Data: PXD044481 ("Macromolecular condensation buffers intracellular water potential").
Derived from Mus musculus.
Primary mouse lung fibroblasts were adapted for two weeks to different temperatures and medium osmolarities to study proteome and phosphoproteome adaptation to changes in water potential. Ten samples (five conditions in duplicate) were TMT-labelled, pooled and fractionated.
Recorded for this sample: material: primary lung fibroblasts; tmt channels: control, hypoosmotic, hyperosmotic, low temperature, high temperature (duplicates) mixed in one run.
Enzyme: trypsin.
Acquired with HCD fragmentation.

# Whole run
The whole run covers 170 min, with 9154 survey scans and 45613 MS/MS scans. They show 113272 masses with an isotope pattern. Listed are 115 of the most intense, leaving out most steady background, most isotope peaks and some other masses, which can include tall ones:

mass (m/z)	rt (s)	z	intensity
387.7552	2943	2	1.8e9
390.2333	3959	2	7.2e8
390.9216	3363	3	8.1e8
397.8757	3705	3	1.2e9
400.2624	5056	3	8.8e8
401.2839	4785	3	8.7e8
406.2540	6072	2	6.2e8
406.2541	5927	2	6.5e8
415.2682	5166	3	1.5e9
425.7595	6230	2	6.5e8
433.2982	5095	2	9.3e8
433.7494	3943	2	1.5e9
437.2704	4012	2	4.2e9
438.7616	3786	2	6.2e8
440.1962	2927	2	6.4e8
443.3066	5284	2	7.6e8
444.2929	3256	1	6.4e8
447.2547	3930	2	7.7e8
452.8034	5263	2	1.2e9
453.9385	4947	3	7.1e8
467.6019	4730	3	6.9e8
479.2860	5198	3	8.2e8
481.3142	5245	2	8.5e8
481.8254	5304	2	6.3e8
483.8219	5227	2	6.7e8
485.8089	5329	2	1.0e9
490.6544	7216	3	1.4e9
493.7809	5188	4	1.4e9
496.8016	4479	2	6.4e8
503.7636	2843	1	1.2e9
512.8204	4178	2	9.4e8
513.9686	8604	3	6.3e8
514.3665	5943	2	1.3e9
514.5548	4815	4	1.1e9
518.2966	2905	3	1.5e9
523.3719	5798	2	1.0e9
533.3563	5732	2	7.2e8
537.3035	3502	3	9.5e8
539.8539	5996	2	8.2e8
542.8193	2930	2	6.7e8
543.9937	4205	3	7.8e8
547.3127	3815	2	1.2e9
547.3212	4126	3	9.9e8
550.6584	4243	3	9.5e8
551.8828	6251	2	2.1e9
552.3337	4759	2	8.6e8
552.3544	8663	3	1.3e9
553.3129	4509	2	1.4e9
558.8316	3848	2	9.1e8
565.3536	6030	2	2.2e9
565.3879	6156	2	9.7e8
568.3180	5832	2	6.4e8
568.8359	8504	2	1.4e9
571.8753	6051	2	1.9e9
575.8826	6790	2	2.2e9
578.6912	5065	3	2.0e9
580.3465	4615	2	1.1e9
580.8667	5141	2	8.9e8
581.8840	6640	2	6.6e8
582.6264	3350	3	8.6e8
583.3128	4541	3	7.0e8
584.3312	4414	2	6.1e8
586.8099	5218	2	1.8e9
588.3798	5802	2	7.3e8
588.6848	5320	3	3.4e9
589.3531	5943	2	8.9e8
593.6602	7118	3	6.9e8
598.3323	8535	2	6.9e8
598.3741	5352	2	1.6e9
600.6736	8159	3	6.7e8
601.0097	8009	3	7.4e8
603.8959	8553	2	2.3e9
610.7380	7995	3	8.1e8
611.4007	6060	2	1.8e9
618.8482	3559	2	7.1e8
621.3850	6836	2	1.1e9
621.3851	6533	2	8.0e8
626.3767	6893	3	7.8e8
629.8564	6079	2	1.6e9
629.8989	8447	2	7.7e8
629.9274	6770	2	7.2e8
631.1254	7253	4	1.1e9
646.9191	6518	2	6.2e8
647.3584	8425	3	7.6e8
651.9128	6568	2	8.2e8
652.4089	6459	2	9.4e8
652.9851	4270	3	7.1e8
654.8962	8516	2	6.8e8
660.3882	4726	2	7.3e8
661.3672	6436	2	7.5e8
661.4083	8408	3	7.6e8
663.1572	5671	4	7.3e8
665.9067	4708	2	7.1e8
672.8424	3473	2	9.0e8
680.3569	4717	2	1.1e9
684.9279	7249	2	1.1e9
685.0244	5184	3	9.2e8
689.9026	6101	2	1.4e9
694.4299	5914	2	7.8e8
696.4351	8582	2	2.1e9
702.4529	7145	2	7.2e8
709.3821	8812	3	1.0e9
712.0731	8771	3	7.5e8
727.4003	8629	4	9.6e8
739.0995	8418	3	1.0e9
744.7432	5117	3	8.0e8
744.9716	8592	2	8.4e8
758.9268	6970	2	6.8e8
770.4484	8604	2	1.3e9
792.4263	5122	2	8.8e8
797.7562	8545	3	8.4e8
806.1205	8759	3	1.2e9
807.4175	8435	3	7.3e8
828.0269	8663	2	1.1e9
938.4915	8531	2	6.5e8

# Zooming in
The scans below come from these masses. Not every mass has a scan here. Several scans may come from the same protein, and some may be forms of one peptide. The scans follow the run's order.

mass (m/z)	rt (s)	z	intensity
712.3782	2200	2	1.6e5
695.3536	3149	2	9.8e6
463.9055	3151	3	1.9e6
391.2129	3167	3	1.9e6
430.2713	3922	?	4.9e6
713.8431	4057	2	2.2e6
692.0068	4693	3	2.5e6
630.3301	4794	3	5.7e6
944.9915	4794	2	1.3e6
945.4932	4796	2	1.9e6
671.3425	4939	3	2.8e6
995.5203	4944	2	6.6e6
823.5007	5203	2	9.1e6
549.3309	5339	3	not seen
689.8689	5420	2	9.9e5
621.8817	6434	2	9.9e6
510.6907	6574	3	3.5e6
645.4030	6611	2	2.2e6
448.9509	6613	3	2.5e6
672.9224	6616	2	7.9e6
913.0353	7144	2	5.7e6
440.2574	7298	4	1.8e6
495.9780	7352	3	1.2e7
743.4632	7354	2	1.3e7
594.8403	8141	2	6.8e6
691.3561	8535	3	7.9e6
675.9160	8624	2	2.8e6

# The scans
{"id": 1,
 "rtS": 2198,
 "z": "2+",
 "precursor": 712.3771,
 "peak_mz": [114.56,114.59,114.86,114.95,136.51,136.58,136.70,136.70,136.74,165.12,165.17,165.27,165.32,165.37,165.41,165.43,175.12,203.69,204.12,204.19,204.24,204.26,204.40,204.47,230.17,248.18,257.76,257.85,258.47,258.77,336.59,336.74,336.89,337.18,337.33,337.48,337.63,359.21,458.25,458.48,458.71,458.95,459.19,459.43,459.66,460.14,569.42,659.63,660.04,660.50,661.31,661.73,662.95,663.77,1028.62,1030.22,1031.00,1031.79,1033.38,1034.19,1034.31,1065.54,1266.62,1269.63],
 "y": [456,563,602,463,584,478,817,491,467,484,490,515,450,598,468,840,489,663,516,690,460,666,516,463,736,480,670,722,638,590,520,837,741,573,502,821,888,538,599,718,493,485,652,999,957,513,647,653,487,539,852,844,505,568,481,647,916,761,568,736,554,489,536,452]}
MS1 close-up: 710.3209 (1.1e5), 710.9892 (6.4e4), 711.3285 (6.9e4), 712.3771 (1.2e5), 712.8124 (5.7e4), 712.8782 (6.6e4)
Best hit: not identified

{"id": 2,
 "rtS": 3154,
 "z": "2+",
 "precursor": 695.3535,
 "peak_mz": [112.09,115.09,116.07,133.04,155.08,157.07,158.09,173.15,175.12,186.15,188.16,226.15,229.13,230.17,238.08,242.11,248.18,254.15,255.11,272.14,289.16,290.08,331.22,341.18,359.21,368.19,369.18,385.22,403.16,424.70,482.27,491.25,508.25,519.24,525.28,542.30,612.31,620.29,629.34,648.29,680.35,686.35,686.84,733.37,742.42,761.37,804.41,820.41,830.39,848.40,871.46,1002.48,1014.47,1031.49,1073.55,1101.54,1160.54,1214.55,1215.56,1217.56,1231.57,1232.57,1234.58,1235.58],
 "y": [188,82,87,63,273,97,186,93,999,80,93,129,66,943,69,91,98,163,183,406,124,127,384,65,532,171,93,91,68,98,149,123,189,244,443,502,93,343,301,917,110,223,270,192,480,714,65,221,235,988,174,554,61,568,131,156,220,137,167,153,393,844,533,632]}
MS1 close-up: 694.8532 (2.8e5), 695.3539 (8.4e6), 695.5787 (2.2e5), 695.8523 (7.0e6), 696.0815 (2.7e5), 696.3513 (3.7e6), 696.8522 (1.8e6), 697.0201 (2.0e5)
Best hit: [TMT6plex]-EC[Carbamidomethyl]ELSPGVNR (confident)
Protein: Serrate RNA effector molecule homolog (Srrt, Q99MR6)
Labelled peaks: immonium R-NH3 at 112.09, immonium C(cam) at 133.04, int PG at 155.08, y1-NH3 at 158.09, y1 at 175.12, cleaved tag at 230.17, int SPG at 242.11, int PGV at 254.15, y2-NH3 at 272.14, y2 at 289.16, int C[Carbamidomethyl]E at 290.08, a1 at 331.22, int SPGV at 341.18, b1 at 359.21, int PGVN at 368.19, int C[Carbamidomethyl]EL at 403.16, a2 at 491.25, b2 at 519.24, y5-NH3 at 525.28, y5 at 542.30, y6-NH3 at 612.31, a3 at 620.29, y6 at 629.34, b3 at 648.29, precursor-H2O++ at 686.35, precursor-NH3++ at 686.84, a4 at 733.37, y7 at 742.42, b4 at 761.37, a5 at 820.41, b5-H2O at 830.39, b5 at 848.40, y8 at 871.46, b7 at 1002.48, y9-NH3 at 1014.47, y9 at 1031.49, a8 at 1073.55, b8 at 1101.54

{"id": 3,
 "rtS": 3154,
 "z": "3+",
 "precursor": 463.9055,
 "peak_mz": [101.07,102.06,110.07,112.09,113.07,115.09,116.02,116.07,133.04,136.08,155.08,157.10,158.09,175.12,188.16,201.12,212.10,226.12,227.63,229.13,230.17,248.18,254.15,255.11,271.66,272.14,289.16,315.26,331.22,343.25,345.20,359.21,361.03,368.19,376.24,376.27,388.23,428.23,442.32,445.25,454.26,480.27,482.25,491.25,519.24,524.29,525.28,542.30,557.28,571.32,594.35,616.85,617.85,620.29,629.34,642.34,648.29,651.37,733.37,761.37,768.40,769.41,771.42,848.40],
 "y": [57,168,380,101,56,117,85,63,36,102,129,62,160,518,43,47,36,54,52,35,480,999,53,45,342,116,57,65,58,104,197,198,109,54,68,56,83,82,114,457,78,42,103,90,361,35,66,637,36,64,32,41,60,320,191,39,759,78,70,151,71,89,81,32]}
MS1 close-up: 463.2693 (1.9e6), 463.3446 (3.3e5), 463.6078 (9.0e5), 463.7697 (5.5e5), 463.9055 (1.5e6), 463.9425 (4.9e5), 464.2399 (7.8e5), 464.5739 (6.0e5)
Same neutral mass as scan 2, at another charge and at about the same time. Recurring here: scan 2's b2, b3, b4, b5, y1, y2, y5 and y6.
Best hit: [TMT6plex]-EC[Carbamidomethyl]ELSPGVNR (confident)
Protein: Serrate RNA effector molecule homolog (Srrt, Q99MR6)
Labelled peaks: immonium E at 102.06, immonium R-NH3 at 112.09, immonium C(cam) at 133.04, int PG at 155.08, int GV at 157.10, y1-NH3 at 158.09, y1 at 175.12, int LS at 201.12, cleaved tag at 230.17, int PGV at 254.15, y5++ at 271.66, y2-NH3 at 272.14, y2 at 289.16, a1 at 331.22, b1 at 359.21, int PGVN at 368.19, y3 at 388.23, y4 at 445.25, a2 at 491.25, b2 at 519.24, y5-NH3 at 525.28, y5 at 542.30, a3 at 620.29, y6 at 629.34, b3 at 648.29, a4 at 733.37, b4 at 761.37, b5 at 848.40

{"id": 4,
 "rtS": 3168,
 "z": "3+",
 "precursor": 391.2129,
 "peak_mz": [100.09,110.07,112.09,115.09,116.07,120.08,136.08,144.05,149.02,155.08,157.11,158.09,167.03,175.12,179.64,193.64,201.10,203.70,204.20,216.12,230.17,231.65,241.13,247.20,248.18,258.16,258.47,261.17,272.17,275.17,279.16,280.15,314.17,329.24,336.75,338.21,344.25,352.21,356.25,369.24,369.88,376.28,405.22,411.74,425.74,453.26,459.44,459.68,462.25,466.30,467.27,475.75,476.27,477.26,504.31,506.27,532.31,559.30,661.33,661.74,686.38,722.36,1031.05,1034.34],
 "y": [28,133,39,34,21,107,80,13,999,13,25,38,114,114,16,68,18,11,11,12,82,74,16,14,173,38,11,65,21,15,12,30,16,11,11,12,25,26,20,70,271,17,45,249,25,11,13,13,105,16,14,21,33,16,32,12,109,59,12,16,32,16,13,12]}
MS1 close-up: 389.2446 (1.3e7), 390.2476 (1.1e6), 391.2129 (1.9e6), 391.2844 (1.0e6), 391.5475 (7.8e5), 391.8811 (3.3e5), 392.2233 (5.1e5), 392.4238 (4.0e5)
Best hit: [TMT6plex]-RYPGFM[Oxidation]R (confident)
Protein: Serrate RNA effector molecule homolog (Srrt, Q99MR6)
Labelled peaks: immonium R-NH3 at 112.09, immonium F at 120.08, immonium Y at 136.08, y1-H2O at 157.11, y1-NH3 at 158.09, y1 at 175.12, b1++ at 193.64, cleaved tag at 230.17, y2-CH4SO at 258.16, b2++ at 275.17, b4++ at 352.21, precursor-CH4SO+++ at 369.88, y3-CH4SO at 405.22, b5++ at 425.74, y4-CH4SO at 462.25, b2-NH3 at 532.31, y5-CH4SO at 559.30, b4-NH3 at 686.38, y6-CH4SO at 722.36

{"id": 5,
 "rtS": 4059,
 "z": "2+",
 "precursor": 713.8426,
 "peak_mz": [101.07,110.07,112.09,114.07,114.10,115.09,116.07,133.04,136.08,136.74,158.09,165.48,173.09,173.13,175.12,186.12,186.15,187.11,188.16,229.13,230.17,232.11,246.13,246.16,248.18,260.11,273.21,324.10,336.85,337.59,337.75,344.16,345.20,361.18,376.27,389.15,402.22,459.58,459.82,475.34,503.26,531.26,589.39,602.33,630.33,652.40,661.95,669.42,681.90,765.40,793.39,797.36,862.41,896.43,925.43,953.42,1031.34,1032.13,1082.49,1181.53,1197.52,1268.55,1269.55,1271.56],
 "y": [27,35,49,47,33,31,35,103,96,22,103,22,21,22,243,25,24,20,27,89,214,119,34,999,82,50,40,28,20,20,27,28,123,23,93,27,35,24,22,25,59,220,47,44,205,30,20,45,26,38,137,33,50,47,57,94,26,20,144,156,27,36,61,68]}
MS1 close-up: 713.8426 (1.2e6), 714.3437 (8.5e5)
Best hit: [TMT6plex]-DGEVYC[Carbamidomethyl]IDAR (confident)
Protein: Histone-lysine N-methyltransferase EHMT1 (Ehmt1, Q5DW34) (or a close relative)
Labelled peaks: immonium R-NH3 at 112.09, immonium C(cam) at 133.04, immonium Y at 136.08, y1-NH3 at 158.09, y1 at 175.12, y2-NH3 at 229.13, cleaved tag at 230.17, y2 at 246.16, int YC[Carbamidomethyl] at 324.10, y3-NH3 at 344.16, b1 at 345.20, y3 at 361.18, int C[Carbamidomethyl]ID at 389.15, b2 at 402.22, a3 at 503.26, b3 at 531.26, a4 at 602.33, b4 at 630.33, a5 at 765.40, b5 at 793.39, y6 at 797.36, y7 at 896.43, a6 at 925.43, b6 at 953.42, y9 at 1082.49, b8 at 1181.53

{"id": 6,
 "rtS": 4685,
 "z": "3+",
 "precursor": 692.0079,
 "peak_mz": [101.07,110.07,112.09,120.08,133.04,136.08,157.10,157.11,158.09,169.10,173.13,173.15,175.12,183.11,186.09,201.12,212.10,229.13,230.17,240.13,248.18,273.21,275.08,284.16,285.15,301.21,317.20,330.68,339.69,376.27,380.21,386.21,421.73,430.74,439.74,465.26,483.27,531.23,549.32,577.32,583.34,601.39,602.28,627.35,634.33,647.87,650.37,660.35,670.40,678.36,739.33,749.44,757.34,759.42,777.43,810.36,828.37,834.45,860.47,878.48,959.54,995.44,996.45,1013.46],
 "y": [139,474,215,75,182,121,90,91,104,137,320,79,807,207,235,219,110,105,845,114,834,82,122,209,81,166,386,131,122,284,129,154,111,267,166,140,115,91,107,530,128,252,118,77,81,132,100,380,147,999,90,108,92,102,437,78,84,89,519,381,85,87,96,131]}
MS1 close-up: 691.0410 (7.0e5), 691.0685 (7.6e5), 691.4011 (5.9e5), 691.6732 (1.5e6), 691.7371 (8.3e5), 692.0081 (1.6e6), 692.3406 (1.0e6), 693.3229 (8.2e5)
Best hit: [TMT6plex]-APGGAC[Carbamidomethyl]M[Oxidation]QNAMLLQPNR (leaning) or [TMT6plex]-APGGAC[Carbamidomethyl]MQNAM[Oxidation]LLQPNR (doubtful)
Protein: ADP-ribosylhydrolase ARH1 (Adprh, P54923)
Labelled peaks (first sequence): immonium Q at 101.07, immonium R-NH3 at 112.09, immonium C(cam) at 133.04, y1-H2O at 157.11, y1-NH3 at 158.09, y1 at 175.12, cleaved tag at 230.17, a1 at 273.21, b1 at 301.21, y3 at 386.21, b5 at 583.34, y5 at 627.35

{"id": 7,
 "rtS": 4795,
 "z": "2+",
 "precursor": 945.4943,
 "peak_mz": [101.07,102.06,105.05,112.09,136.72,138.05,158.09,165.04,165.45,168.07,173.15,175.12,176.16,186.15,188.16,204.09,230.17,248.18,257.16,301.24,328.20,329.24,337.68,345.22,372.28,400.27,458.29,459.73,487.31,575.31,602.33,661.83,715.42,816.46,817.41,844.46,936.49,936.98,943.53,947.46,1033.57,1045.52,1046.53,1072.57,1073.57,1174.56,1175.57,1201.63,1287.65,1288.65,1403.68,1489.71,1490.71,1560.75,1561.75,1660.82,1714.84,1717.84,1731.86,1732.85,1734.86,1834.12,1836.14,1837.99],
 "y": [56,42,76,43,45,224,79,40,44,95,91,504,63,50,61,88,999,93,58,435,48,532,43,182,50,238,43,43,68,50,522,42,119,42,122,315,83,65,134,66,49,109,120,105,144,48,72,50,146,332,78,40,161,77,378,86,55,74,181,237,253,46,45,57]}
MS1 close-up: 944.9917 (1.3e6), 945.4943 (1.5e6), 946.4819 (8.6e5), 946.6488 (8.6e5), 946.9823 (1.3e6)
Best hit: [TMT6plex]-VASDLEVEQNTEAVR at M+1 (confident)
Protein: Anillin (Anln, Q8K298)
Labelled peaks: immonium Q at 101.07, immonium E at 102.06, immonium R-NH3 at 112.09, y1-NH3 at 158.09, y1 at 175.12, cleaved tag at 230.17, y2-NH3 at 257.16, a1 at 301.24, y3-NH3 at 328.20, b1 at 329.24, y3 at 345.22, a2 at 372.28, b2 at 400.27, b3 at 487.31, y5 at 575.31, b4 at 602.33, b5 at 715.42, a6 at 816.46, y7 at 817.41, b6 at 844.46, b7 at 943.53, y9 at 1045.52, y9 isotope at 1046.53, b8 at 1072.57, b8 isotope at 1073.57, y10 at 1174.56, y10 isotope at 1175.57, y11 at 1287.65, y11 isotope at 1288.65, y13 at 1489.71, y13 isotope at 1490.71, y14 at 1560.75, y14 isotope at 1561.75

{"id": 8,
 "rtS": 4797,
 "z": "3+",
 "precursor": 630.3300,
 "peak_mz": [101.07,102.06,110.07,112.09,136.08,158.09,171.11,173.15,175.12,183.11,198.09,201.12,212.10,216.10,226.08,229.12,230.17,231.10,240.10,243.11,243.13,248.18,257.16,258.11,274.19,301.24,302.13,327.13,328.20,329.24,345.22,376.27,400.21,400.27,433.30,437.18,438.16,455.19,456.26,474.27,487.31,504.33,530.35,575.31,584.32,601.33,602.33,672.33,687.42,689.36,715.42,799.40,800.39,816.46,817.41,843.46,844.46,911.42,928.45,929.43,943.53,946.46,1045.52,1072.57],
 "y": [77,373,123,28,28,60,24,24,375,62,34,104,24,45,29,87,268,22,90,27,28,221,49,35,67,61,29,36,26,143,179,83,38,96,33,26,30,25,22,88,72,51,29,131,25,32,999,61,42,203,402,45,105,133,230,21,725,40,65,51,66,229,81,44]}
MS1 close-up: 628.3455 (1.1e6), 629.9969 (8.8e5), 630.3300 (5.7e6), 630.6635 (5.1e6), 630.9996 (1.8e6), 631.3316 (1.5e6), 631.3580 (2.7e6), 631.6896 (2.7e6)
Best hit: [TMT6plex]-VASDLEVEQNTEAVR (confident)
Protein: Anillin (Anln, Q8K298)
Labelled peaks: immonium Q at 101.07, immonium E at 102.06, immonium R-NH3 at 112.09, y1-NH3 at 158.09, int AV at 171.11, y1 at 175.12, int NT-H2O at 198.09, int DL-CO at 201.12, int NT at 216.10, int DL at 229.12, cleaved tag at 230.17, int TE at 231.10, int EQ-H2O at 240.10, int QN at 243.11, int LE at 243.13, y2-NH3 at 257.16, int EQ at 258.11, y2 at 274.19, a1 at 301.24, int TEA at 302.13, y3-NH3 at 328.20, b1 at 329.24, y3 at 345.22, y7-H2O++ at 400.21, b2 at 400.27, y4-H2O at 456.26, y4 at 474.27, b3 at 487.31, y5 at 575.31, b4-H2O at 584.32, b4 at 602.33, y6-NH3 at 672.33, a5 at 687.42, y6 at 689.36, b5 at 715.42, y7-H2O at 799.40, y7-NH3 at 800.39, a6 at 816.46, y7 at 817.41, b6 at 844.46, y8-H2O at 928.45, y8-NH3 at 929.43, b7 at 943.53, y8 at 946.46, y9 at 1045.52, b8 at 1072.57

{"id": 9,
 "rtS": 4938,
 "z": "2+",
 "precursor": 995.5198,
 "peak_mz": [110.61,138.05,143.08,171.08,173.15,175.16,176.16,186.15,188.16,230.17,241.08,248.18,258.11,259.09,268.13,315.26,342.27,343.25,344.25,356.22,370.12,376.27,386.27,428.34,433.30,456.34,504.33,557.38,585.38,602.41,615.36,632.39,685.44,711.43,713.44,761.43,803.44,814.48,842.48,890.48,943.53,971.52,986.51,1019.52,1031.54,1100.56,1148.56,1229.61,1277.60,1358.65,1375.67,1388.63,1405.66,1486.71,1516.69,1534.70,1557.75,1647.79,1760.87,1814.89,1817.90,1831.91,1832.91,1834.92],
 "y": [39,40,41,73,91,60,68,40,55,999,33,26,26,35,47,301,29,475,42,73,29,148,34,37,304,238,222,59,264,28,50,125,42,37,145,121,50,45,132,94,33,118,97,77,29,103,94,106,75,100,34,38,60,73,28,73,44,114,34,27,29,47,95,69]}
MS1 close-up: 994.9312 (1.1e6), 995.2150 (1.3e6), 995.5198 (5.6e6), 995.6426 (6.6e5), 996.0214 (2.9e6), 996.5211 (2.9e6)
Best hit: [TMT6plex]-ILEQEEEEEQAGK[TMT6plex] (confident)
Protein: Serrate RNA effector molecule homolog (Srrt, Q99MR6)
Labelled peaks: cleaved tag at 230.17, int EE-H2O at 241.08, int EQ at 258.11, int EE at 259.09, a1 at 315.26, b1 at 343.25, y1 at 376.27, a2 at 428.34, y2 at 433.30, b2 at 456.34, y3 at 504.33, a3 at 557.38, b3 at 585.38, y4-NH3 at 615.36, y4 at 632.39, a4 at 685.44, b4 at 713.44, y5 at 761.43, a5 at 814.48, b5 at 842.48, y6 at 890.48, a6 at 943.53, b6 at 971.52, precursor-H2O++ at 986.51, y7 at 1019.52, b7 at 1100.56, y8 at 1148.56, b8 at 1229.61, y9 at 1277.60, b9 at 1358.65, y10-NH3 at 1388.63, y10 at 1405.66, b10 at 1486.71, y11-H2O at 1516.69, y11 at 1534.70, b11 at 1557.75, y12 at 1647.79

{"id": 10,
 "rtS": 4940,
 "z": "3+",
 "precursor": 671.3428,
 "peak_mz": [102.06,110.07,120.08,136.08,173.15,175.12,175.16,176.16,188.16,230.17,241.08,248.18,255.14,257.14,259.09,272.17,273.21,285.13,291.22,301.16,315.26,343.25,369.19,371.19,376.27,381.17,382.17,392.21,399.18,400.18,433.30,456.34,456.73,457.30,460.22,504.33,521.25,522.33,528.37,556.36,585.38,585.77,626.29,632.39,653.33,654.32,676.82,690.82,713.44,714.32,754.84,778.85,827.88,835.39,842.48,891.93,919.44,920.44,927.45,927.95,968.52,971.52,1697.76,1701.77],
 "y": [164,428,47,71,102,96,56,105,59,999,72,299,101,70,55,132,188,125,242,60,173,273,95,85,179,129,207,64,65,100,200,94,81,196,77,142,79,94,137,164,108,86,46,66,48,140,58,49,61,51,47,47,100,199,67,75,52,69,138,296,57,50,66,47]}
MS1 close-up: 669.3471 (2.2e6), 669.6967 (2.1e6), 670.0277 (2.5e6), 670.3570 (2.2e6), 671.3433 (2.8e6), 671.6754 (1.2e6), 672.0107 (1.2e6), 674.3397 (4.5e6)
Relative to scan 9, this peptide measures about 21.98 Da heavier. Recurring here: that scan's b3, b4, b5, b6, y1, y2, y3 and y4.
Best hit: [TMT6plex]-ILEQEEEEEQAGK[TMT6plex] plus a sodium ion in place of a proton (+21.982 Da), site not determined (fairly confident)
Protein: Serrate RNA effector molecule homolog (Srrt, Q99MR6)
Labelled peaks: immonium E at 102.06, cleaved tag at 230.17, a1 at 315.26, b1 at 343.25, int LEQ at 371.19, y1 at 376.27, y2 at 433.30, b2 at 456.34, y6++ at 456.73, y3 at 504.33, y7++ at 521.25, b3 at 585.38, y8++ at 585.77, y4 at 632.39, b4 at 713.44, y10++ at 714.32, y11++ at 778.85, y12++ at 835.39, b5 at 842.48, b6 at 971.52

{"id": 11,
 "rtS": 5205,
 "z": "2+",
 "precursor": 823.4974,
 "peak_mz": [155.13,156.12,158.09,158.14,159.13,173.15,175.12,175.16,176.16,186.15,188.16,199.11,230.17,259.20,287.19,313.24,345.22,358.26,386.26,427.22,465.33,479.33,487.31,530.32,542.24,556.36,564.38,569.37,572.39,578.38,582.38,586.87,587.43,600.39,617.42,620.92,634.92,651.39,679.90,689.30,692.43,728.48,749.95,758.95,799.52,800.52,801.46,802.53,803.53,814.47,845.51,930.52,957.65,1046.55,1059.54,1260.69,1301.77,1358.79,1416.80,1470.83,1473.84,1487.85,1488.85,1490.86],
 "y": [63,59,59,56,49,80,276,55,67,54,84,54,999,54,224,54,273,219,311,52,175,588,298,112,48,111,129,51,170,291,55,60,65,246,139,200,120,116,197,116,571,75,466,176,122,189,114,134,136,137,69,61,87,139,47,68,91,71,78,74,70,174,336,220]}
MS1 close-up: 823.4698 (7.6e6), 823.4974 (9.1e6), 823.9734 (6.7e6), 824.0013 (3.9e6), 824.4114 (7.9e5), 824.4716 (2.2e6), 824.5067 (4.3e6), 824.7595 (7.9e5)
Best hit: [TMT6plex]-K[TMT6plex]EELTLEGIR (fairly confident)
Protein: Eukaryotic initiation factor 4A-I (Eif4a1, P60843)
Labelled peaks: y1-NH3 at 158.09, y1 at 175.12, cleaved tag at 230.17, y3 at 345.22, b5++ at 530.32, b6++ at 586.87, b1 at 587.43, b7++ at 651.39, b8++ at 679.90, b3 at 845.51, y8 at 930.52, b7 at 1301.77, b8 at 1358.79

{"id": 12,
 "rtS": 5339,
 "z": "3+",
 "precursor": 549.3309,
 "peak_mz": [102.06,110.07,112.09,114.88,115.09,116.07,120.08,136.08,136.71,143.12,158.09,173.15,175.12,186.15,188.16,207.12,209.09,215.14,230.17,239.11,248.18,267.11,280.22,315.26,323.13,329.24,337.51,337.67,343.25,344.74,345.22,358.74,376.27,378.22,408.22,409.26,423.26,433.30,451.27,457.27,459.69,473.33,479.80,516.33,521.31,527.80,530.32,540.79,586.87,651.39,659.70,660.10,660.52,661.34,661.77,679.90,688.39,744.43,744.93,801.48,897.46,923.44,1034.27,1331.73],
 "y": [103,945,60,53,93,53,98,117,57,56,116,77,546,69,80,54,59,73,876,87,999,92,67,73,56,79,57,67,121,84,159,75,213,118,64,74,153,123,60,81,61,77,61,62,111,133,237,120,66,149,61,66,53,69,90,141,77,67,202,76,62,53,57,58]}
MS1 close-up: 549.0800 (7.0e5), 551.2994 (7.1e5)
The same neutral mass as scan 11, at another charge, but 2 min later. Recurring here: scan 11's b5++, b6++, b7++, b8++, y1 and y3.
Best hit: [TMT6plex]-K[TMT6plex]EELTLEGIR (confident)
Protein: Eukaryotic initiation factor 4A-I (Eif4a1, P60843)
Labelled peaks: immonium E at 102.06, immonium R-NH3 at 112.09, y1-NH3 at 158.09, y1 at 175.12, cleaved tag at 230.17, y3 at 345.22, b2++ at 358.74, b3++ at 423.26, b4++ at 479.80, b5++ at 530.32, b6++ at 586.87, b7++ at 651.39, b8++ at 679.90, y6 at 688.39, y7 at 801.48

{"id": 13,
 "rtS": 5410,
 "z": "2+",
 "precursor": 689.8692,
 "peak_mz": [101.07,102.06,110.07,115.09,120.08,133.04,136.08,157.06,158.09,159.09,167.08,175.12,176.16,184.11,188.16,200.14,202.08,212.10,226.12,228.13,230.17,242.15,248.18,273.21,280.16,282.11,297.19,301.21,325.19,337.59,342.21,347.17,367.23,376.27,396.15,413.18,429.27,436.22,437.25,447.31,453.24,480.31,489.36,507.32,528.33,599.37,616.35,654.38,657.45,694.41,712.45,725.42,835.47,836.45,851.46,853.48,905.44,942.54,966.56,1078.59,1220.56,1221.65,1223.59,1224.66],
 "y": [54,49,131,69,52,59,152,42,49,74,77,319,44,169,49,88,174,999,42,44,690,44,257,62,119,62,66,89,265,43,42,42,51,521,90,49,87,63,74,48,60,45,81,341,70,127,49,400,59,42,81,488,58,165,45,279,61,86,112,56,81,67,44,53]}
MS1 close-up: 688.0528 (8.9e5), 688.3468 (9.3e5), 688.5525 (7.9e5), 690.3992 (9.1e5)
Best hit: SNPNIQAFMK[TMT6plex] (confident)
Protein: Beta-hexosaminidase subunit alpha (Hexa, P29416)
Labelled peaks: immonium Q at 101.07, immonium F at 120.08, b2 at 202.08, cleaved tag at 230.17, b3-NH3 at 282.11, int PNI at 325.19, int QAF at 347.17, y1 at 376.27, b4-NH3 at 396.15, b4 at 413.18, int PNIQ at 453.24, y2 at 507.32, y3 at 654.38, y4 at 725.42, y5-NH3 at 836.45, y5 at 853.48, y6 at 966.56

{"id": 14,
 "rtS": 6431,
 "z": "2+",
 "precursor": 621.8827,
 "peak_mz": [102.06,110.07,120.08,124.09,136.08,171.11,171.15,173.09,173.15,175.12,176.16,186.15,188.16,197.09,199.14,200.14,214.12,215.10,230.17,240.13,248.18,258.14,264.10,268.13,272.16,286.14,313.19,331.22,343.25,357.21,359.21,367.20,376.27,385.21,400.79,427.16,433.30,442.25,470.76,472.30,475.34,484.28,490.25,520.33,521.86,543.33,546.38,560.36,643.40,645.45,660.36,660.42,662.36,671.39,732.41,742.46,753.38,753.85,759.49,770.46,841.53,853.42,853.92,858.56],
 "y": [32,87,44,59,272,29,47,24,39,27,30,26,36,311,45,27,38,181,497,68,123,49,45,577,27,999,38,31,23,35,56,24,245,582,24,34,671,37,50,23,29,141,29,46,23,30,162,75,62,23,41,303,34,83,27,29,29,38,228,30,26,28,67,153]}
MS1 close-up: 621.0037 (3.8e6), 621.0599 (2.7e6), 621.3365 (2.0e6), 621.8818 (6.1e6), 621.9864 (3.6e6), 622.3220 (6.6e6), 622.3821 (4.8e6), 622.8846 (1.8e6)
Best hit: [Acetyl]-ATAVVVNIGK[TMT6plex] (confident)
Protein: Bifunctional phosphoribosylaminoimidazole carboxylase/phosphoribosylaminoimidazole succinocarboxamide synthetase (Paics, Q9DCL9)
Labelled peaks: int AV at 171.11, int VV-CO at 171.15, int TA at 173.09, b2-H2O at 197.09, int VV at 199.14, int VN at 214.12, b2 at 215.10, cleaved tag at 230.17, a3 at 258.14, b3-H2O at 268.13, int TAV at 272.16, b3 at 286.14, int VVN at 313.19, a4 at 357.21, b4-H2O at 367.20, y1 at 376.27, b4 at 385.21, y2 at 433.30, b5 at 484.28, y3 at 546.38, y4-NH3 at 643.40, y4 at 660.42, y5-NH3 at 742.46, y5 at 759.49, y6-NH3 at 841.53, y6 at 858.56

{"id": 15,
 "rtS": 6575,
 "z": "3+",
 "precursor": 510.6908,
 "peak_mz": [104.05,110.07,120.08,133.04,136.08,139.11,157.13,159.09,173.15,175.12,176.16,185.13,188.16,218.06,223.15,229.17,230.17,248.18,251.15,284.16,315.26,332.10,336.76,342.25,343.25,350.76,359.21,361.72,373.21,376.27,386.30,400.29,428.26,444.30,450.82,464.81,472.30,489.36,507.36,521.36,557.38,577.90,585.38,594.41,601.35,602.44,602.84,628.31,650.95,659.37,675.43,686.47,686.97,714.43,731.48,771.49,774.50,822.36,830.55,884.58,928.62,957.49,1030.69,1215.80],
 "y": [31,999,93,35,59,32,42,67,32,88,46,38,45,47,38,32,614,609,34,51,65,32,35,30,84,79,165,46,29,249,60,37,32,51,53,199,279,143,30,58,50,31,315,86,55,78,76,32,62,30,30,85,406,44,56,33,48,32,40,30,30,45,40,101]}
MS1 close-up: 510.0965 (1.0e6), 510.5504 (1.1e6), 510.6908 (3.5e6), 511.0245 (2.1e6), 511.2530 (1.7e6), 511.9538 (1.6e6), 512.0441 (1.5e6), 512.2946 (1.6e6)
Best hit: [TMT6plex]-IK[TMT6plex]VEILK[TMT6plex] (confident)
Protein: Armadillo repeat-containing X-linked protein 2 (Armcx2, Q6A058)
Labelled peaks: cleaved tag at 230.17, a1 at 315.26, b1 at 343.25, b2++ at 350.76, y1 at 376.27, b3++ at 400.29, b4++ at 464.81, y2 at 489.36, b5++ at 521.36, b6++ at 577.90, y6++ at 594.41, y3 at 602.44, y4 at 731.48, y5 at 830.55, b4 at 928.62

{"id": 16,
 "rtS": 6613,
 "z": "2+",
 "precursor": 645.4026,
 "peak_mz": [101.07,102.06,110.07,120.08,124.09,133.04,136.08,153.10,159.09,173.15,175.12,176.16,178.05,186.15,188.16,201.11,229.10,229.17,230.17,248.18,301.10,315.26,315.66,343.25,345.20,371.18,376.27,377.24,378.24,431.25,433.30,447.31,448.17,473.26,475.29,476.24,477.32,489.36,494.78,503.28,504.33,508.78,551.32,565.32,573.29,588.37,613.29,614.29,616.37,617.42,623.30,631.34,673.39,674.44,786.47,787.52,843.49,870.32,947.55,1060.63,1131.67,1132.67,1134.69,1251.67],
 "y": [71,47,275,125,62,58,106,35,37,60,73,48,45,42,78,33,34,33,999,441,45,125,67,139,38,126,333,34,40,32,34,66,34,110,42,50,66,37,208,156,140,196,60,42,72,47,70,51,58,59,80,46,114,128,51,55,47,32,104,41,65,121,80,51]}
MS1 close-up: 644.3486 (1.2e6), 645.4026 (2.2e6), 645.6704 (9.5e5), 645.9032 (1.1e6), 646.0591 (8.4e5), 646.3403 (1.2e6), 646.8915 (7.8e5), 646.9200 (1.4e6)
Best hit: [TMT6plex]-LC[Carbamidomethyl]LGLGAK[TMT6plex] (confident)
Protein: Pleckstrin homology domain-containing family H member 3 (Plekhh3, Q8VCE9)
Labelled peaks: immonium C(cam) at 133.04, cleaved tag at 230.17, a1 at 315.26, b1 at 343.25, y1 at 376.27, y2 at 447.31, a2 at 475.29, b2 at 503.28, y3 at 504.33, a3 at 588.37, b3 at 616.37, y4 at 617.42, b4 at 673.39, y5 at 674.44, b5 at 786.47, y6 at 787.52, b6 at 843.49, y7 at 947.55

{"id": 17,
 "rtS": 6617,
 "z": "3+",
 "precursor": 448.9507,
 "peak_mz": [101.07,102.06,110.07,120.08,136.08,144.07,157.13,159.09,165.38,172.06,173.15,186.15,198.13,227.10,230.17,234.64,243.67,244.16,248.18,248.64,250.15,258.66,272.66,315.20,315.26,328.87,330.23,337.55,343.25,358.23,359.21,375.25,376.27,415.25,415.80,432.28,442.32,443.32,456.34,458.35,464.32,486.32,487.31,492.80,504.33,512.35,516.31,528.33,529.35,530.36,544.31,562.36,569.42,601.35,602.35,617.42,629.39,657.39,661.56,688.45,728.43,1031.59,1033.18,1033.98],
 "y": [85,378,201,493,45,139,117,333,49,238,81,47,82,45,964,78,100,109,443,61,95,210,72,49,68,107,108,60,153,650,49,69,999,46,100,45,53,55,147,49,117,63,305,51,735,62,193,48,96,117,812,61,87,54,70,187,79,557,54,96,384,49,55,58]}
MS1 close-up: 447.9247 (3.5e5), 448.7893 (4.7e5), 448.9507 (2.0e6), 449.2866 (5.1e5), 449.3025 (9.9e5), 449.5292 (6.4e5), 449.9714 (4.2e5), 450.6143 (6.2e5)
Best hit: [TMT6plex]-QWLAIQK[TMT6plex] (confident)
Protein: Protein AATF (Aatf, Q9JKX4)
Labelled peaks: immonium Q at 101.07, immonium W at 159.09, cleaved tag at 230.17, y2-NH3++ at 244.16, a1 at 330.23, b1 at 358.23, y1 at 376.27, y2-H2O at 486.32, y2-NH3 at 487.31, y2 at 504.33, a2 at 516.31, b2 at 544.31, y3 at 617.42, b3 at 657.39, y4 at 688.45, b4 at 728.43

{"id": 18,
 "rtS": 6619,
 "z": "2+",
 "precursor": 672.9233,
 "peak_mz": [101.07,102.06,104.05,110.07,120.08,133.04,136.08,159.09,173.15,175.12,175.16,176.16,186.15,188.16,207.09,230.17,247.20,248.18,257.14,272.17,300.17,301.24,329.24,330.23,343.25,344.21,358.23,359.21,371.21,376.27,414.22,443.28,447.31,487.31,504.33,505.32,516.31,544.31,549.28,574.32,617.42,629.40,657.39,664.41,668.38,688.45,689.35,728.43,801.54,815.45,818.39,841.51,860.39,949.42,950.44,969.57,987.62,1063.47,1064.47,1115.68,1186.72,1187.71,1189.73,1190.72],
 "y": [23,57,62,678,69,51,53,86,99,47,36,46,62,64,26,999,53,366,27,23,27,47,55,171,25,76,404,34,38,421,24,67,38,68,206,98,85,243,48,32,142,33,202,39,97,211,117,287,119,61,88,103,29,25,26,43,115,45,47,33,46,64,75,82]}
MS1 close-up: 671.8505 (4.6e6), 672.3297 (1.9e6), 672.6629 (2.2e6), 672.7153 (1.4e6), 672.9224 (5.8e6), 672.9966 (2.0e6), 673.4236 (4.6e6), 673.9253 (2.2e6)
Same neutral mass as scan 17, in a different charge state and at about the same time. Shared peaks include that scan's b1, b2, b3, b4, y1, y2, y3 and y4.
Best hit: [TMT6plex]-QWLAIQK[TMT6plex] (confident)
Protein: Protein AATF (Aatf, Q9JKX4)
Labelled peaks: immonium Q at 101.07, immonium W at 159.09, cleaved tag at 230.17, int WL-CO at 272.17, int WL at 300.17, a1 at 330.23, b1 at 358.23, int WLA at 371.21, y1 at 376.27, y2-NH3 at 487.31, y2 at 504.33, a2 at 516.31, b2 at 544.31, y3 at 617.42, a3 at 629.40, b3 at 657.39, precursor-NH3++ at 664.41, y4 at 688.45, b4 at 728.43, y5 at 801.54, b5 at 841.51, b6 at 969.57, y6 at 987.62

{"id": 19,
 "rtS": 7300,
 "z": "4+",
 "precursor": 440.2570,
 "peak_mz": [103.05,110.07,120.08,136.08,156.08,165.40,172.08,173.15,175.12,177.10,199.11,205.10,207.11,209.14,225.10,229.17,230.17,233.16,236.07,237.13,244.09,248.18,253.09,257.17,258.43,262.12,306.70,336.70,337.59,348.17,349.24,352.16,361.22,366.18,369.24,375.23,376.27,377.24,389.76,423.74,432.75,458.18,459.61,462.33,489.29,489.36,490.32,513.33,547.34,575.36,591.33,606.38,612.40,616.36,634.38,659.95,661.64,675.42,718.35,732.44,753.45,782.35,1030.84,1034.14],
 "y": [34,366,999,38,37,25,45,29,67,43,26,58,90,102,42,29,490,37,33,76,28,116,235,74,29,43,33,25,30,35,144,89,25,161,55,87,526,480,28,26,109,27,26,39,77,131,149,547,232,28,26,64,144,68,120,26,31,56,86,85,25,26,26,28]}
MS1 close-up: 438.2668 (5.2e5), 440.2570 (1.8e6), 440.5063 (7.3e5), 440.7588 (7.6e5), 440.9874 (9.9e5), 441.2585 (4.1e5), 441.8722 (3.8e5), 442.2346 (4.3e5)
Best hit: [TMT6plex]-FLGSFIDHVHK[TMT6plex] (confident)
Protein: Meckelin (Tmem67, Q8BR76)
Labelled peaks: immonium H at 110.07, immonium F at 120.08, int HV-CO at 209.14, int DH-CO at 225.10, cleaved tag at 230.17, int HV at 237.13, int DH at 253.09, y2++ at 257.17, y3++ at 306.70, a1 at 349.24, int DHV at 352.16, int IDH at 366.18, y4++ at 375.23, y1 at 376.27, b1 at 377.24, y5-H2O++ at 423.74, y5++ at 432.75, a2 at 462.33, y6++ at 489.29, b2 at 490.32, y2 at 513.33, b3 at 547.34, a4 at 606.38, y3 at 612.40, b4-H2O at 616.36, b4 at 634.38

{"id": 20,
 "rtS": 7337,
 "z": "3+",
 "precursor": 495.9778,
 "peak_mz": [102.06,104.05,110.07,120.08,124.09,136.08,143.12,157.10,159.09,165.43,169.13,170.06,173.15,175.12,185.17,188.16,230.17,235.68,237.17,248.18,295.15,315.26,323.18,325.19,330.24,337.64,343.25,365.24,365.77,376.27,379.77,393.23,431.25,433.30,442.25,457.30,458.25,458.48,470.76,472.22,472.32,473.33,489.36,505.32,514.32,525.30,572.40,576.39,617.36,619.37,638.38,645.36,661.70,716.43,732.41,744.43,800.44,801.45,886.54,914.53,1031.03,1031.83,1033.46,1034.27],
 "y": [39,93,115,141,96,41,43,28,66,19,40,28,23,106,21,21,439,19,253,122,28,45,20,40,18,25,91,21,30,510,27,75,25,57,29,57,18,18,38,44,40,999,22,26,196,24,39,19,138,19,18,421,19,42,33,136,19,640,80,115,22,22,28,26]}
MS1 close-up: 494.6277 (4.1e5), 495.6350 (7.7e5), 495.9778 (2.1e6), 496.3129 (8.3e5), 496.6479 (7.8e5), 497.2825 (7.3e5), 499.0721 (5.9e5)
Best hit: [TMT6plex]-INGMVGLVPK[TMT6plex] (confident)
Protein: SH2/SH3 adapter protein Nck1 (Nck1, Q99M51)
Labelled peaks: immonium M at 104.05, int VG at 157.10, cleaved tag at 230.17, y2++ at 237.17, a1 at 315.26, b1 at 343.25, y1 at 376.27, b2 at 457.30, y2 at 473.33, b3 at 514.32, y3 at 572.40, a4 at 617.36, b4 at 645.36, a5 at 716.43, b5 at 744.43, b6 at 801.45, a7 at 886.54, b7 at 914.53

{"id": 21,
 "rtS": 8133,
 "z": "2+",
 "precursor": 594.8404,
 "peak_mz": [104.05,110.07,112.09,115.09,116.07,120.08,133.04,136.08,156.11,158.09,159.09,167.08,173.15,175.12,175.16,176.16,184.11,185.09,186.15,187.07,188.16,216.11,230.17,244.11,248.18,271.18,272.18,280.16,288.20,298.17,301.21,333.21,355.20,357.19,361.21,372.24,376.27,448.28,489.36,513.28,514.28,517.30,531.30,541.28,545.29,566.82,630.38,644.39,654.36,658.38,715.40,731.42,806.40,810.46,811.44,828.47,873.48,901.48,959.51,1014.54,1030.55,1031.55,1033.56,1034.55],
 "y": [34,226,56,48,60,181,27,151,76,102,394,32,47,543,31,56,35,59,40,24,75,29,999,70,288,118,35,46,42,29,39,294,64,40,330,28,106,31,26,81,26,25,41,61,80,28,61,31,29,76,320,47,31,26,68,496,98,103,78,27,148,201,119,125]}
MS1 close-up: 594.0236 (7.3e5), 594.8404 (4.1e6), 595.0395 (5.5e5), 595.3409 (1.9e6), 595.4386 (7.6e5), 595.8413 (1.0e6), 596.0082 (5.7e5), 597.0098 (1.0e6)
Best hit: [TMT6plex]-MPSLGWLR (confident)
Protein: BCL2/adenovirus E1B 19 kDa protein-interacting protein 2 (Bnip2, O54940)
Labelled peaks: immonium M at 104.05, immonium R-NH3 at 112.09, y1-NH3 at 158.09, immonium W at 159.09, int PS-H2O at 167.08, y1 at 175.12, int PS at 185.09, int GW-CO at 216.11, cleaved tag at 230.17, int GW at 244.11, y2-NH3 at 271.18, int PSL-H2O at 280.16, y2 at 288.20, int PSL at 298.17, a1 at 333.21, int PSLG at 355.20, int LGW at 357.19, b1 at 361.21, y4-NH3 at 514.28, a3 at 517.30, y4 at 531.30, int PSLGW at 541.28, b3 at 545.29, a4 at 630.38, y5 at 644.39, int PSLGWL at 654.36, b4 at 658.38, b5 at 715.40, y6 at 731.42, y7-H2O at 810.46, y7-NH3 at 811.44, y7 at 828.47, a6 at 873.48, b6 at 901.48

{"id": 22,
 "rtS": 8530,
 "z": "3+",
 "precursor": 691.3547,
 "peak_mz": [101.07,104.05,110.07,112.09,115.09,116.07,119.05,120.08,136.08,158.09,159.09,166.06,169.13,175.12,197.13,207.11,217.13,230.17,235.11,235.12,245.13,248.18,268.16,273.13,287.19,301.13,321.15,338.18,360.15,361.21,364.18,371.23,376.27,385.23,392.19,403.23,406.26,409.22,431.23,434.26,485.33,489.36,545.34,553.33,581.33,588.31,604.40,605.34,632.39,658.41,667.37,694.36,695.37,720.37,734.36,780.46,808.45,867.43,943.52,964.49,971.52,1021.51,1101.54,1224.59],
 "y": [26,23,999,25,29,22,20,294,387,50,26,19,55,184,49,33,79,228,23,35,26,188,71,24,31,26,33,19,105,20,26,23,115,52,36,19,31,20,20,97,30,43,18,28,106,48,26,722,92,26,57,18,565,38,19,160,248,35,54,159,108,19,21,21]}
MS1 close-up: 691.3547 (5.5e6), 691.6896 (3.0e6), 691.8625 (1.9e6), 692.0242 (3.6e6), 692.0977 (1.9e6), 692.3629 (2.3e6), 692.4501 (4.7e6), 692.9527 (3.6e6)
Best hit: [TMT6plex]-GFFNIYHPFDPVAYR (confident)
Protein: Triacylglycerol hydrolase DDHD2 (Ddhd2, Q80Y98)
Labelled peaks: immonium H at 110.07, immonium R-NH3 at 112.09, immonium F at 120.08, immonium Y at 136.08, y1-NH3 at 158.09, int PV-CO at 169.13, y1 at 175.12, int PV at 197.13, int AY-CO at 207.11, int PF-CO at 217.13, cleaved tag at 230.17, int AY at 235.11, int HP at 235.12, int PF at 245.13, int PVA at 268.16, int YH-CO at 273.13, b1 at 287.19, int YH at 301.13, y2-NH3 at 321.15, y2 at 338.18, int PFD at 360.15, y3-NH3 at 392.19, a2 at 406.26, y3 at 409.22, int PVAY at 431.23, b2 at 434.26, a3 at 553.33, b3 at 581.33, y5-NH3 at 588.31, y5 at 605.34, a4 at 667.37, b4 at 695.37, y6 at 720.37, b10++ at 734.36, a5 at 780.46, b5 at 808.45, y7 at 867.43, a6 at 943.52, y8 at 964.49, b6 at 971.52, y9 at 1101.54

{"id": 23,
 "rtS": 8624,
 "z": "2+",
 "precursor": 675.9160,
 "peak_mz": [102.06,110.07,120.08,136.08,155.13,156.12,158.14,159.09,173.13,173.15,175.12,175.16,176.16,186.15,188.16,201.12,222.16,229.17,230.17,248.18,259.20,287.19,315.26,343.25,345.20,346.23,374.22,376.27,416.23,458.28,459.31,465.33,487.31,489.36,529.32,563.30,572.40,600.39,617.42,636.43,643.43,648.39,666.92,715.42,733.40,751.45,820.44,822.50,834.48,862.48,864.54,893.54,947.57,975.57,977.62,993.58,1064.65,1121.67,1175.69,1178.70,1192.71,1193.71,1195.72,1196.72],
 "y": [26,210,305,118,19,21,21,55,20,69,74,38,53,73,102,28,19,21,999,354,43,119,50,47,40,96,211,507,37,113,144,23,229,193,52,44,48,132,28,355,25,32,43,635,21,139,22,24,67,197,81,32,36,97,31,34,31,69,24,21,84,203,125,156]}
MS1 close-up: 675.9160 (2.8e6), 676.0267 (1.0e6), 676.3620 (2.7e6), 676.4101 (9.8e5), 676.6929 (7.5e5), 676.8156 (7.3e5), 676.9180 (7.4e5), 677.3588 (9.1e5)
Best hit: [TMT6plex]-GSLLDFLK[TMT6plex] (fairly confident) or [TMT6plex]-LDAFWLK[TMT6plex] (doubtful)
Protein: Tyrosine-protein kinase Yes (Yes1, Q04736) (or a close relative)
Labelled peaks (first sequence): immonium F at 120.08, int SL-CO at 173.13, int SL at 201.12, cleaved tag at 230.17, a1 at 259.20, b1 at 287.19, a2 at 346.23, b2 at 374.22, y1 at 376.27, a3 at 459.31, b3 at 487.31, y2 at 489.36, a4 at 572.40, b4 at 600.39, y3 at 636.43, precursor-H2O++ at 666.92, b5 at 715.42, y4 at 751.45, a6 at 834.48, b6 at 862.48, y5 at 864.54, a7 at 947.57, b7 at 975.57, y6 at 977.62, y7 at 1064.65

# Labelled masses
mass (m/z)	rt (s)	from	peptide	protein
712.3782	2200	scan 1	unknown	-
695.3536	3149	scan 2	[TMT6plex]-EC[Carbamidomethyl]ELSPGVNR	Srrt
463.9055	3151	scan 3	[TMT6plex]-EC[Carbamidomethyl]ELSPGVNR	Srrt
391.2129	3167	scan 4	[TMT6plex]-RYPGFM[Oxidation]R	Srrt
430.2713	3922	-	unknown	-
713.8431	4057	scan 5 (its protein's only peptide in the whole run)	[TMT6plex]-DGEVYC[Carbamidomethyl]IDAR	Ehmt1 (or a close relative) (rests on one peptide)
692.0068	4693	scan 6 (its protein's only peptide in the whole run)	[TMT6plex]-APGGAC[Carbamidomethyl]M[Oxidation]QNAMLLQPNR (site uncertain)	Adprh (rests on one peptide)
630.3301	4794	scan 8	[TMT6plex]-VASDLEVEQNTEAVR	Anln
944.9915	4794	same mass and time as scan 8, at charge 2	[TMT6plex]-VASDLEVEQNTEAVR	Anln
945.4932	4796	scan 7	[TMT6plex]-VASDLEVEQNTEAVR at M+1	Anln
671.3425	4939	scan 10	[TMT6plex]-ILEQEEEEEQAGK[TMT6plex] plus a sodium ion in place of a proton (+21.982 Da), site not determined	Srrt
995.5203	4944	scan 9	[TMT6plex]-ILEQEEEEEQAGK[TMT6plex]	Srrt
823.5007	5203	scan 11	[TMT6plex]-K[TMT6plex]EELTLEGIR	Eif4a1
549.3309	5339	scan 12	[TMT6plex]-K[TMT6plex]EELTLEGIR	Eif4a1
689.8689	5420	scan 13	SNPNIQAFMK[TMT6plex]	Hexa
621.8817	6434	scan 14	[Acetyl]-ATAVVVNIGK[TMT6plex]	Paics
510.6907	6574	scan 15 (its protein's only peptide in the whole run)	[TMT6plex]-IK[TMT6plex]VEILK[TMT6plex]	Armcx2 (rests on one peptide)
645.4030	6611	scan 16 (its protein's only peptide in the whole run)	[TMT6plex]-LC[Carbamidomethyl]LGLGAK[TMT6plex]	Plekhh3 (rests on one peptide)
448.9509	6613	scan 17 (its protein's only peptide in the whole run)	[TMT6plex]-QWLAIQK[TMT6plex]	Aatf (rests on one peptide)
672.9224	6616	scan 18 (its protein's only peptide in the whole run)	[TMT6plex]-QWLAIQK[TMT6plex]	Aatf (rests on one peptide)
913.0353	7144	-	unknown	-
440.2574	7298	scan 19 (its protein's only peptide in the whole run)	[TMT6plex]-FLGSFIDHVHK[TMT6plex]	Tmem67 (rests on one peptide)
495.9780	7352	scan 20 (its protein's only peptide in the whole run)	[TMT6plex]-INGMVGLVPK[TMT6plex]	Nck1 (rests on one peptide)
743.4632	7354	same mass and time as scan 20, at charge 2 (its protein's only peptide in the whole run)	[TMT6plex]-INGMVGLVPK[TMT6plex]	Nck1 (rests on one peptide)
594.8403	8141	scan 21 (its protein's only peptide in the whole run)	[TMT6plex]-MPSLGWLR	Bnip2 (rests on one peptide)
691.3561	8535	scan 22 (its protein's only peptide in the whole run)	[TMT6plex]-GFFNIYHPFDPVAYR	Ddhd2 (rests on one peptide)
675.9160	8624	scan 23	[TMT6plex]-GSLLDFLK[TMT6plex]	Yes1 (or a close relative)

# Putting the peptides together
- Scans 2, 3, 4, 9 and 10: 3 peptides of Serrate RNA effector molecule homolog (Srrt, Q99MR6). These scans cover residues 267-279, 442-448 and 488-497 of its 875 residues.